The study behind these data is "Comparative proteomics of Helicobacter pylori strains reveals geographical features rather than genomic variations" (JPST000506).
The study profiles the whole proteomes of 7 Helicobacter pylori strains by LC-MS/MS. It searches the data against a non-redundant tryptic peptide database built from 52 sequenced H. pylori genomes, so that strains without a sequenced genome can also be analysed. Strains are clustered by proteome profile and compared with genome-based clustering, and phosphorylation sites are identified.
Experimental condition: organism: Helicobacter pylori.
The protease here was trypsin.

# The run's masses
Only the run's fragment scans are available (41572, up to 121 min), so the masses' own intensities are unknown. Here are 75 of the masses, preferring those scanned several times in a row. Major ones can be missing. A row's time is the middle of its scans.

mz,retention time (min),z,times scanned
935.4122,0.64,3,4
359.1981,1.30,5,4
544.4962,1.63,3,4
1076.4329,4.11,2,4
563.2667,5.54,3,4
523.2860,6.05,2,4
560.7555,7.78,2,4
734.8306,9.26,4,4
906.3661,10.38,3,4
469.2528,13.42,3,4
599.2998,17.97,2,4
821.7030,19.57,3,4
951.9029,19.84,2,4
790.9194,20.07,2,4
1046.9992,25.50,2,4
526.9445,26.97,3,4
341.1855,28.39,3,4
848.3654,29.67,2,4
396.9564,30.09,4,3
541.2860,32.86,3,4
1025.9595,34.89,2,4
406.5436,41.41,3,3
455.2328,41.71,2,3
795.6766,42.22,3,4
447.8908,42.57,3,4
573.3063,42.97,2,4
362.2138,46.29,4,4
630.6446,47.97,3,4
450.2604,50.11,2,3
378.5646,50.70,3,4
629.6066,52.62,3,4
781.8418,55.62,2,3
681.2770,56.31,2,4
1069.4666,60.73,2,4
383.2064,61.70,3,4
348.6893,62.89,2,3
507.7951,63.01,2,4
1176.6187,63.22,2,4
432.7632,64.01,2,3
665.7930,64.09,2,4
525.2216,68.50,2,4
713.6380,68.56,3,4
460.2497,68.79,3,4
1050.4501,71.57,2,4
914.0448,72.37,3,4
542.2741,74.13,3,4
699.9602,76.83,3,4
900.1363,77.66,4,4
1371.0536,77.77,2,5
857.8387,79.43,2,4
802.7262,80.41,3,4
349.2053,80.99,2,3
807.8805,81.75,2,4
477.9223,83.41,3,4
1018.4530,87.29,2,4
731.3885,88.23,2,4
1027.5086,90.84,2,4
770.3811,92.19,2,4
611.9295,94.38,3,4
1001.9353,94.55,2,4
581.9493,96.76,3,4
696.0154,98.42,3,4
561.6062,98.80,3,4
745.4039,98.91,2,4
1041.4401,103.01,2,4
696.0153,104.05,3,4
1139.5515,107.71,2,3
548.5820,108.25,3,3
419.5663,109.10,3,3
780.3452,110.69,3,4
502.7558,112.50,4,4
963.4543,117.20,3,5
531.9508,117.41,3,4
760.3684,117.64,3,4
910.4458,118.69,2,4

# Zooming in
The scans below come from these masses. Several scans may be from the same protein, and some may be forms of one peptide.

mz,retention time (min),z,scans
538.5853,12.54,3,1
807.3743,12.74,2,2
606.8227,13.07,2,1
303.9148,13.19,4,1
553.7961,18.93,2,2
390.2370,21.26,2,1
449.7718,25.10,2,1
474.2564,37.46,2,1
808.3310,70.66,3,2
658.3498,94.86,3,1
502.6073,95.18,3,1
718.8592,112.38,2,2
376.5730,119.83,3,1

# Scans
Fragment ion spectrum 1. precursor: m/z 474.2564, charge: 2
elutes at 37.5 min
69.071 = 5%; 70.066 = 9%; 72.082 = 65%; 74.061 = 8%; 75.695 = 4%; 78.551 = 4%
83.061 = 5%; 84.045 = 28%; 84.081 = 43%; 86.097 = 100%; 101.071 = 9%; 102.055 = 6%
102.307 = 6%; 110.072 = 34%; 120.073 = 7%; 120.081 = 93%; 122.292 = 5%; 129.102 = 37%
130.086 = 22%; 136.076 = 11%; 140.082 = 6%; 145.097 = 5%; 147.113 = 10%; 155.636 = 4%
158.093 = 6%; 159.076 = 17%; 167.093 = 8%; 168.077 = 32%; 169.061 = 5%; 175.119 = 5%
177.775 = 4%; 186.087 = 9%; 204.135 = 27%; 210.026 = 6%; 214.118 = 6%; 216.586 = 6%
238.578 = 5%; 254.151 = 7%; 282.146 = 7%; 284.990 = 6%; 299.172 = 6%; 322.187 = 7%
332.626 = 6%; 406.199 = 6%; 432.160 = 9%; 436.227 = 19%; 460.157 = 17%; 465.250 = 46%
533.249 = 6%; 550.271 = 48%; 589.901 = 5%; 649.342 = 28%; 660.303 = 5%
Match: QGIVNNFR
Est. probability: 99%
Fragment ions: 175.119 [y1+]; 322.187 [y2+]; 436.227 [y3+]; 550.271 [y4+]; 649.342 [y5+]; 186.087 [b2+]; 299.172 [b3+]; 533.249 [y4-NH3+]; 168.077 [b2-H2O+]; 169.061 [b2-NH3+]; 282.146 [b3-NH3+]; 101.071 [a1+]; 158.093 [a2+]; 465.250 [p-H2O++]; 214.118 [int VN]; 72.082 [imm(V)]; 84.045 [imm(Q-NH3)]; 86.097 [imm(L/I)]; 120.081 [imm(F)]

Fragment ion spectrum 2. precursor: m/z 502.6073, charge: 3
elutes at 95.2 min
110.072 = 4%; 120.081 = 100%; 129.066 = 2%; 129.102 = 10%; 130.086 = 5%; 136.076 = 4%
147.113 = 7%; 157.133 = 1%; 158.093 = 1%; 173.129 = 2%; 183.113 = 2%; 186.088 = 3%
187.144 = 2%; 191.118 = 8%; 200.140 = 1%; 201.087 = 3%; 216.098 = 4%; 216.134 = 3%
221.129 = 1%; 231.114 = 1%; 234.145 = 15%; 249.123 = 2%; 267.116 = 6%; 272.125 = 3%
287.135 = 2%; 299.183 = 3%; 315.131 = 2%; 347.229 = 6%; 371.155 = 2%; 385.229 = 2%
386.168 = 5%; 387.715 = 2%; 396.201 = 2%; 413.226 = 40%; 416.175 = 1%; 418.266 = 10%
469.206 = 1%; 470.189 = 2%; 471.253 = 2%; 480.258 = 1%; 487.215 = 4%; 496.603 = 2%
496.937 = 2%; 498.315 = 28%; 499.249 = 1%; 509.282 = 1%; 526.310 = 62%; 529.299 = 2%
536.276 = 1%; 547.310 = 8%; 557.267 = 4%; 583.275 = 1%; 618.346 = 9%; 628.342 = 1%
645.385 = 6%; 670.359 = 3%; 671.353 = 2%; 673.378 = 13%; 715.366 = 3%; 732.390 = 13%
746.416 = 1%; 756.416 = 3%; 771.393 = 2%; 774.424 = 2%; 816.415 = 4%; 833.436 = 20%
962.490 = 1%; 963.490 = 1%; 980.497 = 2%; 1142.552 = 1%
Match: RAANLFTNAEAISK
Est. probability: 99%
Fragment ions: 147.113 [y1+]; 234.145 [y2+]; 347.229 [y3+]; 418.266 [y4+]; 547.310 [y5+]; 618.346 [y6+]; 732.390 [y7+]; 833.436 [y8+]; 980.497 [y9+]; 299.183 [b3+]; 413.226 [b4+]; 526.310 [b5+]; 673.378 [b6+]; 774.424 [b7+]; 387.715 [b7++]; 480.258 [b9++]; 129.102 [y1-H2O+]; 130.086 [y1-NH3+]; 216.134 [y2-H2O+]; 529.299 [y5-H2O+]; 715.366 [y7-NH3+]; 816.415 [y8-NH3+]; 962.490 [y9-H2O+]; 396.201 [b4-NH3+]; 509.282 [b5-NH3+]; 756.416 [b7-H2O+]; 471.253 [b9-H2O++]; 1142.552 [b11-NH3+]; 671.353 [b13-H2O++]; 385.229 [a4+]; 498.315 [a5+]; 645.385 [a6+]; 496.603 [p-H2O+++]; 496.937 [p-NH3+++]; 158.093 [int AN-CO]; 186.088 [int AN]; 201.087 [int AE]; 216.098 [int TN]; 221.129 [int FT-CO]; 231.114 [int FT-H2O]; 249.123 [int FT]; 272.125 [int AEA]; 287.135 [int TNA]; 315.131 [int NAE]; 386.168 [int NAEA]; 416.175 [int TNAE]; 120.081 [imm(F)]; 963.490 [y9-H2O+ iso1]

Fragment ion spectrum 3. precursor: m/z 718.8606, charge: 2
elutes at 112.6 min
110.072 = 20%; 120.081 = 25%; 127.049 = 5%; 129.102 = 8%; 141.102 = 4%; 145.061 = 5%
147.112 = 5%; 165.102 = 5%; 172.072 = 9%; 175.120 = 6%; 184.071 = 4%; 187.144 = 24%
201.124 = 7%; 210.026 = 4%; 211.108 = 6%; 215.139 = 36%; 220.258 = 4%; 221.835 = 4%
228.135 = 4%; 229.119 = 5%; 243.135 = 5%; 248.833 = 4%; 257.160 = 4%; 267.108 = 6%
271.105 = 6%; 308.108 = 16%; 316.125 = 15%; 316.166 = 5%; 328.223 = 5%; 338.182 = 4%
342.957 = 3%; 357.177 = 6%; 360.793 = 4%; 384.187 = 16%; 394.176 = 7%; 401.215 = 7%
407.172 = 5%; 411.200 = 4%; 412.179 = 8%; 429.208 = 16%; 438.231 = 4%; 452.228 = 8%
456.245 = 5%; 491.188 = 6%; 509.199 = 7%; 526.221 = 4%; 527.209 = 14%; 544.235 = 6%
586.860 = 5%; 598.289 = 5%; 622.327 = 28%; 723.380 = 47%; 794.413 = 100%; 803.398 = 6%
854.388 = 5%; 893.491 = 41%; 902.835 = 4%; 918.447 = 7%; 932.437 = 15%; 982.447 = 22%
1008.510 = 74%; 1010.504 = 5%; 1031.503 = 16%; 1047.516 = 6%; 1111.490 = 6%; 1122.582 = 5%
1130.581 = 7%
Match: GSGNLDVATGLNYR
Est. probability: 99%
Fragment ions: 175.120 [y1+]; 338.182 [y2+]; 452.228 [y3+]; 622.327 [y5+]; 723.380 [y6+]; 794.413 [y7+]; 893.491 [y8+]; 1008.510 [y9+]; 145.061 [b2+]; 316.125 [b4+]; 429.208 [b5+]; 544.235 [b6+]; 127.049 [b2-H2O+]; 184.071 [b3-H2O+]; 411.200 [b5-H2O+]; 412.179 [b5-NH3+]; 526.221 [b6-H2O+]; 527.209 [b6-NH3+]; 401.215 [a5+]; 172.072 [int GN]; 201.124 [int LD-CO]; 228.135 [int NL]; 229.119 [int LD]

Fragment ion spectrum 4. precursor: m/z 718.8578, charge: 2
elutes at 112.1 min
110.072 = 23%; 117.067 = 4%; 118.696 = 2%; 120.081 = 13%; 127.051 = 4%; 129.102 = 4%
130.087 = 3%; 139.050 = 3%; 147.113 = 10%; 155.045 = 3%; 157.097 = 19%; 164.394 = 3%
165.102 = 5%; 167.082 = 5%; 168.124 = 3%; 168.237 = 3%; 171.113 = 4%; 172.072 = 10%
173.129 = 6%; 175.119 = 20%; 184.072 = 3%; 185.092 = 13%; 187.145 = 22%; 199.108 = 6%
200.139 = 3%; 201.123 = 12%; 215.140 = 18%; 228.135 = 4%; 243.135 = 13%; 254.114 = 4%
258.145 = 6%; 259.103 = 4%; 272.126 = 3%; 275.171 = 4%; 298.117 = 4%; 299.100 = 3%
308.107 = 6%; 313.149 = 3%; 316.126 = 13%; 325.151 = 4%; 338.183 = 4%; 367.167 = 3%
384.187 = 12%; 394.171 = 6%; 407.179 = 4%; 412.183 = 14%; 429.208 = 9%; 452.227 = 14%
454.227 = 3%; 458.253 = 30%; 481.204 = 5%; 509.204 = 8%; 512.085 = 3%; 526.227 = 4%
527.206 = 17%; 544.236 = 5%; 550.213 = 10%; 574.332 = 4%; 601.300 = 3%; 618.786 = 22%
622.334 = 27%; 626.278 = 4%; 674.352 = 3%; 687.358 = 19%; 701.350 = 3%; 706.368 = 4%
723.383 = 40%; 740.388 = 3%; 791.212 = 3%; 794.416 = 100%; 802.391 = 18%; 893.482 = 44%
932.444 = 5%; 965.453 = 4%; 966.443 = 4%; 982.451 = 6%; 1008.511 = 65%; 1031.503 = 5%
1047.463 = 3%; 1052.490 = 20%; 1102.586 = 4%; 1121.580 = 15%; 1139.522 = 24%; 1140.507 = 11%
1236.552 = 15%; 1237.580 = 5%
Same precursor as scan 3. Shared peaks include scan 3's y1+, y2+, y3+, y5+, y6+, y7+, y8+ and y9+.
Match: GSGNLDVATGLNYR
Est. probability: 99%
Fragment ions: 175.119 [y1+]; 338.183 [y2+]; 452.227 [y3+]; 622.334 [y5+]; 723.383 [y6+]; 794.416 [y7+]; 893.482 [y8+]; 1008.511 [y9+]; 1121.580 [y10+]; 316.126 [b4+]; 429.208 [b5+]; 544.236 [b6+]; 127.051 [b2-H2O+]; 184.072 [b3-H2O+]; 298.117 [b4-H2O+]; 299.100 [b4-NH3+]; 412.183 [b5-NH3+]; 526.227 [b6-H2O+]; 527.206 [b6-NH3+]; 626.278 [b7-NH3+]; 117.067 [a2+]; 171.113 [int VA]; 172.072 [int GN]; 200.139 [int NL-CO]; 228.135 [int NL]; 259.103 [int SGN]

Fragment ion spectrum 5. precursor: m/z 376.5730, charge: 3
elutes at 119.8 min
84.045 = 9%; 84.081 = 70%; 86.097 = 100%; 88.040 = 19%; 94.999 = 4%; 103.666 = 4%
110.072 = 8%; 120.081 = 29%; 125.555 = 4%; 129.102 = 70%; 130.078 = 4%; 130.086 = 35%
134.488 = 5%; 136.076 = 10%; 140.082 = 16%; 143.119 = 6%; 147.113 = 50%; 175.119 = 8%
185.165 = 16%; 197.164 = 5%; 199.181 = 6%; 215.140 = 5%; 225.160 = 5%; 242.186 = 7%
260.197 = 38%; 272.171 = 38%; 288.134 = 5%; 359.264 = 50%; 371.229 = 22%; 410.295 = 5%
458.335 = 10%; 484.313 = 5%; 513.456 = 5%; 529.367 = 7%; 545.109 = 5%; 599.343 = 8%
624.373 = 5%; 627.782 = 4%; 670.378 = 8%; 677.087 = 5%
Match: KIEIDAVVLK
Est. probability: 99%
Fragment ions: 147.113 [y1+]; 260.197 [y2+]; 359.264 [y3+]; 458.335 [y4+]; 529.367 [y5+]; 242.186 [b2+]; 371.229 [b3+]; 484.313 [b4+]; 599.343 [b5+]; 670.378 [b6+]; 129.102 [y1-H2O+]; 130.086 [y1-NH3+]; 225.160 [b2-NH3+]; 84.045 [imm(E-H2O)]; 84.081 [imm(K-NH3)]; 86.097 [imm(L/I)]; 88.040 [imm(D)]

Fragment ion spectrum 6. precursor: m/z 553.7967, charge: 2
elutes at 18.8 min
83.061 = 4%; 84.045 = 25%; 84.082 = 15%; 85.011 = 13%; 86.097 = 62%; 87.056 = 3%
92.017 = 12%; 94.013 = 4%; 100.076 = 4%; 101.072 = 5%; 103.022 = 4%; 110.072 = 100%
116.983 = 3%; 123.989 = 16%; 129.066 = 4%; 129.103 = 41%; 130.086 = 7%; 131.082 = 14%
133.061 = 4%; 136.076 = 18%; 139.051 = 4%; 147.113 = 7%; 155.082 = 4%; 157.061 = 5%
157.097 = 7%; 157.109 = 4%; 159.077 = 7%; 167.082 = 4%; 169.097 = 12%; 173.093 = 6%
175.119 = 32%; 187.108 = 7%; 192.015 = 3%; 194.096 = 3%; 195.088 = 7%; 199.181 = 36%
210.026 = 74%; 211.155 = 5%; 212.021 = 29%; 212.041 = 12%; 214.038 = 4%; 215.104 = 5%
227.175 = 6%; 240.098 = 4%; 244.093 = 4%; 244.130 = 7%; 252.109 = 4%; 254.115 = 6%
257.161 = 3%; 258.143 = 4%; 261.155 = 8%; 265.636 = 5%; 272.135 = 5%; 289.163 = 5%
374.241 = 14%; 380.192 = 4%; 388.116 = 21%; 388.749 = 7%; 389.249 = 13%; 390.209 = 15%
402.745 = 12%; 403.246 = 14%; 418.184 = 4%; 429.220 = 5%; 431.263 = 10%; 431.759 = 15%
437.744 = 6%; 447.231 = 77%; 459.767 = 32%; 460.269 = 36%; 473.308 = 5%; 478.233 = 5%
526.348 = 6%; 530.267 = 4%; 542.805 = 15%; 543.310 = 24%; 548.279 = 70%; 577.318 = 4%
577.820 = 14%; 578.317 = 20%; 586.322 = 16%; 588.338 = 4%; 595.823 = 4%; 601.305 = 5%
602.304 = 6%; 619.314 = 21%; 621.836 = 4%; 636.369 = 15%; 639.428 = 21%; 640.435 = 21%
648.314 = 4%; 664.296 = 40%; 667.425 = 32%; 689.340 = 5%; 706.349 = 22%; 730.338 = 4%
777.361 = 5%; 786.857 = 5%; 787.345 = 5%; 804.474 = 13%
Match: VDQQYVLNK
Est. probability: 90%
Fragment ions: 147.113 [y1+]; 261.155 [y2+]; 374.241 [y3+]; 473.308 [y4+]; 636.369 [y5+]; 215.104 [b2+]; 129.103 [y1-H2O+]; 130.086 [y1-NH3+]; 244.130 [y2-NH3+]; 187.108 [a2+]; 84.045 [imm(Q-NH3)]; 84.082 [imm(K-NH3)]; 86.097 [imm(L/I)]; 87.056 [imm(N)]; 101.072 [imm(Q)]; 136.076 [imm(Y)]

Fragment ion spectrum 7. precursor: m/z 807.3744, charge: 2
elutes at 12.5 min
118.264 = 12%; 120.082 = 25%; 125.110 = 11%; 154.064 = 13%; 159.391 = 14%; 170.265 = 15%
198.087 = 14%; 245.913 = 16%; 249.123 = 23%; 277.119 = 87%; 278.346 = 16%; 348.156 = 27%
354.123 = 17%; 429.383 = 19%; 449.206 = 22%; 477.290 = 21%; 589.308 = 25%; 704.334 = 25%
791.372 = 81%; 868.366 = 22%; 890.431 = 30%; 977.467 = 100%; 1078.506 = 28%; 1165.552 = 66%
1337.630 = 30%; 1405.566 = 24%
Match: FEATSTSVSDANTQR
Est. probability: 99%
Fragment ions: 589.308 [y5+]; 704.334 [y6+]; 791.372 [y7+]; 890.431 [y8+]; 977.467 [y9+]; 1078.506 [y10+]; 1165.552 [y11+]; 1337.630 [y13+]; 277.119 [b2+]; 348.156 [b3+]; 449.206 [b4+]; 249.123 [a2+]; 120.082 [imm(F)]

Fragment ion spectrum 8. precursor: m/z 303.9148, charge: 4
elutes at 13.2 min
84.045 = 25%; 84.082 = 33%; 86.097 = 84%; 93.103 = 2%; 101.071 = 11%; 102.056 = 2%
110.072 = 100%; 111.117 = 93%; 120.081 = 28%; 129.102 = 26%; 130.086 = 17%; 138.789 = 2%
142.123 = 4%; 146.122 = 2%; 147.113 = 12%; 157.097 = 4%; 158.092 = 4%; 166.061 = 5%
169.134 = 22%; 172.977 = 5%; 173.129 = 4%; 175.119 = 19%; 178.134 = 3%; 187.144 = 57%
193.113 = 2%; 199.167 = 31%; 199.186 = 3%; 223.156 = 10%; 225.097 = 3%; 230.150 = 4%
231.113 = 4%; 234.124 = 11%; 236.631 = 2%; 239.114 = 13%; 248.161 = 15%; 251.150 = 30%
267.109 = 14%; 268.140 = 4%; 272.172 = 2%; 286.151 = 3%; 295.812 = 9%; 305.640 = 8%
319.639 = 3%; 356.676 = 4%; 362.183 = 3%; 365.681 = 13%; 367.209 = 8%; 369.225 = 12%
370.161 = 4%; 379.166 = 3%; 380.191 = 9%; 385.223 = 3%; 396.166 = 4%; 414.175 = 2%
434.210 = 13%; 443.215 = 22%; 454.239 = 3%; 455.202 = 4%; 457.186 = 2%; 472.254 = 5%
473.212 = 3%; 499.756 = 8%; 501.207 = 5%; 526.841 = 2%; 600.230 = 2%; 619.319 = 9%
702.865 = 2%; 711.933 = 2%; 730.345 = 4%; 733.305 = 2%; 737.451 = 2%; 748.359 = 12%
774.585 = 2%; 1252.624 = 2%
Match: TILHEFSHTK
Est. probability: 99%
Fragment ions: 147.113 [y1+]; 248.161 [y2+]; 385.223 [y3+]; 193.113 [y3++]; 472.254 [y4+]; 236.631 [y4++]; 619.319 [y5+]; 748.359 [y6+]; 443.215 [y7++]; 295.812 [y7+++]; 499.756 [y8++]; 129.102 [y1-H2O+]; 130.086 [y1-NH3+]; 230.150 [y2-H2O+]; 367.209 [y3-H2O+]; 454.239 [y4-H2O+]; 730.345 [y6-H2O+]; 365.681 [y6-H2O++]; 434.210 [y7-H2O++]; 187.144 [a2+]; 223.156 [int LH-CO]; 225.097 [int SH]; 239.114 [int HT]; 251.150 [int LH]; 267.109 [int HE]; 362.183 [int LHE-H2O]; 380.191 [int LHE]; 396.166 [int HEF-H2O]; 414.175 [int HEF]; 473.212 [int FSHT]; 501.207 [int HEFS]; 84.045 [imm(E-H2O)]; 84.082 [imm(K-NH3)]; 86.097 [imm(L/I)]; 102.056 [imm(E)]; 110.072 [imm(H)]; 120.081 [imm(F)]

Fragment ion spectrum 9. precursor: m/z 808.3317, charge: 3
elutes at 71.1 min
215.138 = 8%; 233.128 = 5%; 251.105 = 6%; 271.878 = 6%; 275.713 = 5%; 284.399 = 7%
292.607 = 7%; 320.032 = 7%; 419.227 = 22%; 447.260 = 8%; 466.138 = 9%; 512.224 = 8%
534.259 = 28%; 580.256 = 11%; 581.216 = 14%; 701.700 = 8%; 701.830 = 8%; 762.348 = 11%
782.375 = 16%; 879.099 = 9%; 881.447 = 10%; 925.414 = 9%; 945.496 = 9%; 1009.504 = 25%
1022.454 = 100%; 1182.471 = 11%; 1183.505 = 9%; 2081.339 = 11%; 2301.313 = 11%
Match: YSSENPSNFNTC[Carbamidomethyl]PYNNN[Deamidated]GNTK
Est. probability: 85%
Fragment ions: 419.227 [y4+]; 534.259 [y5+]; 762.348 [y7+]; 925.414 [y8+]; 1022.454 [y9+]; 1182.471 [y10+]; 251.105 [b2+]; 581.216 [b5+]

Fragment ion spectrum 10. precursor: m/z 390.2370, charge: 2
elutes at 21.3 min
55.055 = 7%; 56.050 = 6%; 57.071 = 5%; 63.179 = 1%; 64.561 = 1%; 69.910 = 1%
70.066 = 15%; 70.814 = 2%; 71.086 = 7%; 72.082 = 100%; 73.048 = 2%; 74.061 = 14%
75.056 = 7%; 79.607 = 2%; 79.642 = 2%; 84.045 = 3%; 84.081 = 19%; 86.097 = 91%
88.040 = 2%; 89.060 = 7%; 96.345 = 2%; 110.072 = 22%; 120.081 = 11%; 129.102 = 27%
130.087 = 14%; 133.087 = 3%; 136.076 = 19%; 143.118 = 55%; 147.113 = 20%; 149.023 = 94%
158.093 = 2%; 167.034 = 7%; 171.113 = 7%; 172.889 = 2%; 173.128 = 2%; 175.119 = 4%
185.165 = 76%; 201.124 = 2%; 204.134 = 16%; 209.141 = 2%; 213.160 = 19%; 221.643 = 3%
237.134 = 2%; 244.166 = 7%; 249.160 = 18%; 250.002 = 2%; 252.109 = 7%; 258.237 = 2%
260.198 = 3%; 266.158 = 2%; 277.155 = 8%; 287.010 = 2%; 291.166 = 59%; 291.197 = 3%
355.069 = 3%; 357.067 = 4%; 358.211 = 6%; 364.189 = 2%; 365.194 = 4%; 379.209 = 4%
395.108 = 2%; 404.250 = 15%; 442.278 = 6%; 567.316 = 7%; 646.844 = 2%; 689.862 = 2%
Match: VLYISGK
Est. probability: 98%
Fragment ions: 147.113 [y1+]; 204.134 [y2+]; 291.166 [y3+]; 404.250 [y4+]; 567.316 [y5+]; 213.160 [b2+]; 129.102 [y1-H2O+]; 130.087 [y1-NH3+]; 358.211 [b3-H2O+]; 185.165 [a2+]; 173.128 [int IS-CO]; 201.124 [int IS]; 249.160 [int LY-CO]; 277.155 [int LY]; 364.189 [int YIS]; 72.082 [imm(V)]; 84.081 [imm(K-NH3)]; 86.097 [imm(L/I)]; 136.076 [imm(Y)]

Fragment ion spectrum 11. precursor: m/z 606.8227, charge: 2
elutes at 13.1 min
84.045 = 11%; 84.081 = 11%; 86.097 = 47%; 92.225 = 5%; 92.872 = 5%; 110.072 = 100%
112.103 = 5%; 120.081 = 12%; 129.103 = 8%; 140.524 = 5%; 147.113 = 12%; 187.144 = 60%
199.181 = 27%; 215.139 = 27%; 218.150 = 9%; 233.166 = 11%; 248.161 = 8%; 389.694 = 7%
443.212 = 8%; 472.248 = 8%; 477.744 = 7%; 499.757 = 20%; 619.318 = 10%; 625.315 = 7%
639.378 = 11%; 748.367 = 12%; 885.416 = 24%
The same neutral mass as scan 8, at another charge and at about the same time. The peaks in common include scan 8's y1+, y2+, y4+, y5+, y6+, y7++ and y8++.
Match: TILHEFSHTK
Est. probability: 99%
Fragment ions: 147.113 [y1+]; 248.161 [y2+]; 472.248 [y4+]; 619.318 [y5+]; 748.367 [y6+]; 885.416 [y7+]; 443.212 [y7++]; 499.757 [y8++]; 215.139 [b2+]; 129.103 [y1-H2O+]; 187.144 [a2+]; 84.045 [imm(E-H2O)]; 84.081 [imm(K-NH3)]; 86.097 [imm(L/I)]; 110.072 [imm(H)]; 120.081 [imm(F)]

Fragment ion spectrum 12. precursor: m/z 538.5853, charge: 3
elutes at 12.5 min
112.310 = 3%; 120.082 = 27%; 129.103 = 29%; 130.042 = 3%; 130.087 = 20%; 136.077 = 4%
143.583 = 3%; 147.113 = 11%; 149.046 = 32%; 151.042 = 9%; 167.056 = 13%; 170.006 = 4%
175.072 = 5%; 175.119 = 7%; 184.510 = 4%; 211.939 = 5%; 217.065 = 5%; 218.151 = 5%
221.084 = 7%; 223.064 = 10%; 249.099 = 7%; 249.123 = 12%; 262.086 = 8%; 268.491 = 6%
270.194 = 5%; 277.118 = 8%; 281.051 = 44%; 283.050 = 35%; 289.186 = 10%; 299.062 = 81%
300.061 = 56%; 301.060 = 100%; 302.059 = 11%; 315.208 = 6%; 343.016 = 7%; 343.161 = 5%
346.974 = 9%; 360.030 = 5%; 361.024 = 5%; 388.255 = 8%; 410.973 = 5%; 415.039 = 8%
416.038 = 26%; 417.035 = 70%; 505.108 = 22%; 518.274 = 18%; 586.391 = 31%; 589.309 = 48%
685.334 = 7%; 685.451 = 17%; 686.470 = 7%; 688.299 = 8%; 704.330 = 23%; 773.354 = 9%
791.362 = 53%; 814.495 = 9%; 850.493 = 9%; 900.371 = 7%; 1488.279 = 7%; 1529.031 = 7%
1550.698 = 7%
The same neutral mass as scan 7, at another charge and at about the same time. Shared peaks include scan 7's b2+, y5+, y6+ and y7+.
Match: FEATSTSVSDANTQR
Est. probability: 90%
Fragment ions: 175.119 [y1+]; 518.274 [y4+]; 589.309 [y5+]; 704.330 [y6+]; 791.362 [y7+]; 277.118 [b2+]; 773.354 [y7-H2O+]; 249.123 [a2+]; 120.082 [imm(F)]

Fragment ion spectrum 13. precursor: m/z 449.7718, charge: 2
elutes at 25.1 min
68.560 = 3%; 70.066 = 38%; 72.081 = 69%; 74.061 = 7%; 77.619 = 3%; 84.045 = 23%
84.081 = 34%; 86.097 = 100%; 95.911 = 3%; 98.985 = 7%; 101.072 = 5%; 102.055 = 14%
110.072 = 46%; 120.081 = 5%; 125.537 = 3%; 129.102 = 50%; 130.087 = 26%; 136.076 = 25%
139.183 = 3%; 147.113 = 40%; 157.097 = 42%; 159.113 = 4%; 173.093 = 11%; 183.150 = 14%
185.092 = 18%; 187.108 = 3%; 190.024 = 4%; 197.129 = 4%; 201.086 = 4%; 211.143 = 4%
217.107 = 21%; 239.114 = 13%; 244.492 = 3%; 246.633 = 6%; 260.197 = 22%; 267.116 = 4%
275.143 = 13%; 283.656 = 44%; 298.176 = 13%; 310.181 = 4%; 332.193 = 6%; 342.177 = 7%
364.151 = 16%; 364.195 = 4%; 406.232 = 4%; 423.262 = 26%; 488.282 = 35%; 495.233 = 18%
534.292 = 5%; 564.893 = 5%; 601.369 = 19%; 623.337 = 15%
Match: SPILGVNAK
Est. probability: 70%
Lower-ranked matches: SPLLGVNAK - 20%
These differ only by I and L, which have the same mass.
Fragment ions, assuming the first: 147.113 [y1+]; 332.193 [y3+]; 488.282 [y5+]; 601.369 [y6+]; 185.092 [b2+]; 298.176 [b3+]; 129.102 [y1-H2O+]; 130.087 [y1-NH3+]; 157.097 [a2+]; 183.150 [int PI-CO]; 211.143 [int PI]; 342.177 [int GVNA]; 70.066 [imm(P)]; 72.081 [imm(V)]; 84.081 [imm(K-NH3)]; 86.097 [imm(L/I)]

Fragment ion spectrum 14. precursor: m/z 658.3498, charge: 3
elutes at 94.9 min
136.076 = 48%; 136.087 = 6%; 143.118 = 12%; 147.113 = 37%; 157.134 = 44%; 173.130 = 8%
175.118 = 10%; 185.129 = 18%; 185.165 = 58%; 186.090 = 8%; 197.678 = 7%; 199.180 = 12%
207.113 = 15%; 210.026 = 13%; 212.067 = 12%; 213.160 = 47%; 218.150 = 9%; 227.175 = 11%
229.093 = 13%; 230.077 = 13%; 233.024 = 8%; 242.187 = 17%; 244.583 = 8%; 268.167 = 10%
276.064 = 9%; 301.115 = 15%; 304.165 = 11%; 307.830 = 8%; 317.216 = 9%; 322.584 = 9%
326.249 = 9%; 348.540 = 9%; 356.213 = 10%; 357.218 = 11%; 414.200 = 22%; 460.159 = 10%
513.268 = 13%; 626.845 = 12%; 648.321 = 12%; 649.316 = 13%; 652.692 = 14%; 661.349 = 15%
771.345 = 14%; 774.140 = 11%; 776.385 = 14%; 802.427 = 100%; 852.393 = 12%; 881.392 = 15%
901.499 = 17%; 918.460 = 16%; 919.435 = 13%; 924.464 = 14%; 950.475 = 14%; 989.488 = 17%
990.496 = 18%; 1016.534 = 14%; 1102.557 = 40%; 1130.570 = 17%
Match: unknown

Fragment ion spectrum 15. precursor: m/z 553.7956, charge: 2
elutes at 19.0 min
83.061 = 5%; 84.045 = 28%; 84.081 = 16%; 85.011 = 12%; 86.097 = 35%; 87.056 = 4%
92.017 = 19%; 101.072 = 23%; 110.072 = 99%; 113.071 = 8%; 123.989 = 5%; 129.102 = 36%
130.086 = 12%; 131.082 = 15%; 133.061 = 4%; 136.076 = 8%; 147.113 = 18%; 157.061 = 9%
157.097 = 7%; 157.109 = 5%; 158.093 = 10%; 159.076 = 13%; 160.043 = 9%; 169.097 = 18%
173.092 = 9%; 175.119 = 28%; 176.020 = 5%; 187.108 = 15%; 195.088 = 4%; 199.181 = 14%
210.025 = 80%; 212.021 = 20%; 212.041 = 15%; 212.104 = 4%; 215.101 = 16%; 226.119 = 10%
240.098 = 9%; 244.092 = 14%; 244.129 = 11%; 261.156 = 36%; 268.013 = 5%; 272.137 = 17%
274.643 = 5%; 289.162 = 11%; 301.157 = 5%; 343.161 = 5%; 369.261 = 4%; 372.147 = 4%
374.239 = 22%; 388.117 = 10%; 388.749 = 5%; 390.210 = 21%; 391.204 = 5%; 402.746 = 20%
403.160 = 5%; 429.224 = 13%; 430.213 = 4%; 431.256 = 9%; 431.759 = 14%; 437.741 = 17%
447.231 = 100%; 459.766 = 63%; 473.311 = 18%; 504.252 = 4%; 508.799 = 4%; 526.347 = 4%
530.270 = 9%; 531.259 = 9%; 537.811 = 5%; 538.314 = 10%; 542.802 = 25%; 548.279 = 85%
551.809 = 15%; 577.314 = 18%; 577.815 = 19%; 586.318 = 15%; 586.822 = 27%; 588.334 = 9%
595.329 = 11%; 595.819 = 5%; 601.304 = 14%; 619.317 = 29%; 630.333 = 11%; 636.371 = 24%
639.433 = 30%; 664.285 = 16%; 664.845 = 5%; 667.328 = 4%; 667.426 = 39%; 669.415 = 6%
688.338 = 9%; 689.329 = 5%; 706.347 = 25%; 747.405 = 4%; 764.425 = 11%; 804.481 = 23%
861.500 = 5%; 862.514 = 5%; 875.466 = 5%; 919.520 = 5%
Same precursor as scan 6 and at about the same time. Recurring here: that scan's b2+, y1+, y2+, y3+, y4+ and y5+.
Match: VDQQYVLNK
Est. probability: 90%
Fragment ions: 147.113 [y1+]; 261.156 [y2+]; 374.239 [y3+]; 473.311 [y4+]; 636.371 [y5+]; 764.425 [y6+]; 215.101 [b2+]; 343.161 [b3+]; 129.102 [y1-H2O+]; 130.086 [y1-NH3+]; 244.129 [y2-NH3+]; 747.405 [y6-NH3+]; 875.466 [y7-NH3+]; 187.108 [a2+]; 84.045 [imm(Q-NH3)]; 84.081 [imm(K-NH3)]; 86.097 [imm(L/I)]; 87.056 [imm(N)]; 101.072 [imm(Q)]; 136.076 [imm(Y)]

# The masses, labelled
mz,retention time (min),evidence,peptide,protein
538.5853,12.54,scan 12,FEATSTSVSDANTQR,homB
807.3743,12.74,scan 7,FEATSTSVSDANTQR,homB
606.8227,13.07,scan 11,TILHEFSHTK,homB
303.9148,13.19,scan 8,TILHEFSHTK,homB
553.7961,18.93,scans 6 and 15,VDQQYVLNK,homB
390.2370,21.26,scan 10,VLYISGK,a variant or close relative of homB
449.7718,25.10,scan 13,SPILGVNAK (I or L uncertain),homB
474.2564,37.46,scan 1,QGIVNNFR,homB
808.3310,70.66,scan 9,YSSENPSNFNTC[Carbamidomethyl]PYNNN[Deamidated]GNTK,a variant or close relative of homB
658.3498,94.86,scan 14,unknown,-
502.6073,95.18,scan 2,RAANLFTNAEAISK,a variant or close relative of homB
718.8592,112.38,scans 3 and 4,GSGNLDVATGLNYR,homB
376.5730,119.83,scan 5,KIEIDAVVLK,homB

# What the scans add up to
- Scans 1, 2, 3, 4, 5, 6, 7, 8, 9, 10, 11, 12, 13 and 15: 10 peptides of HomB (homB, B6RSE4) or of its close relatives.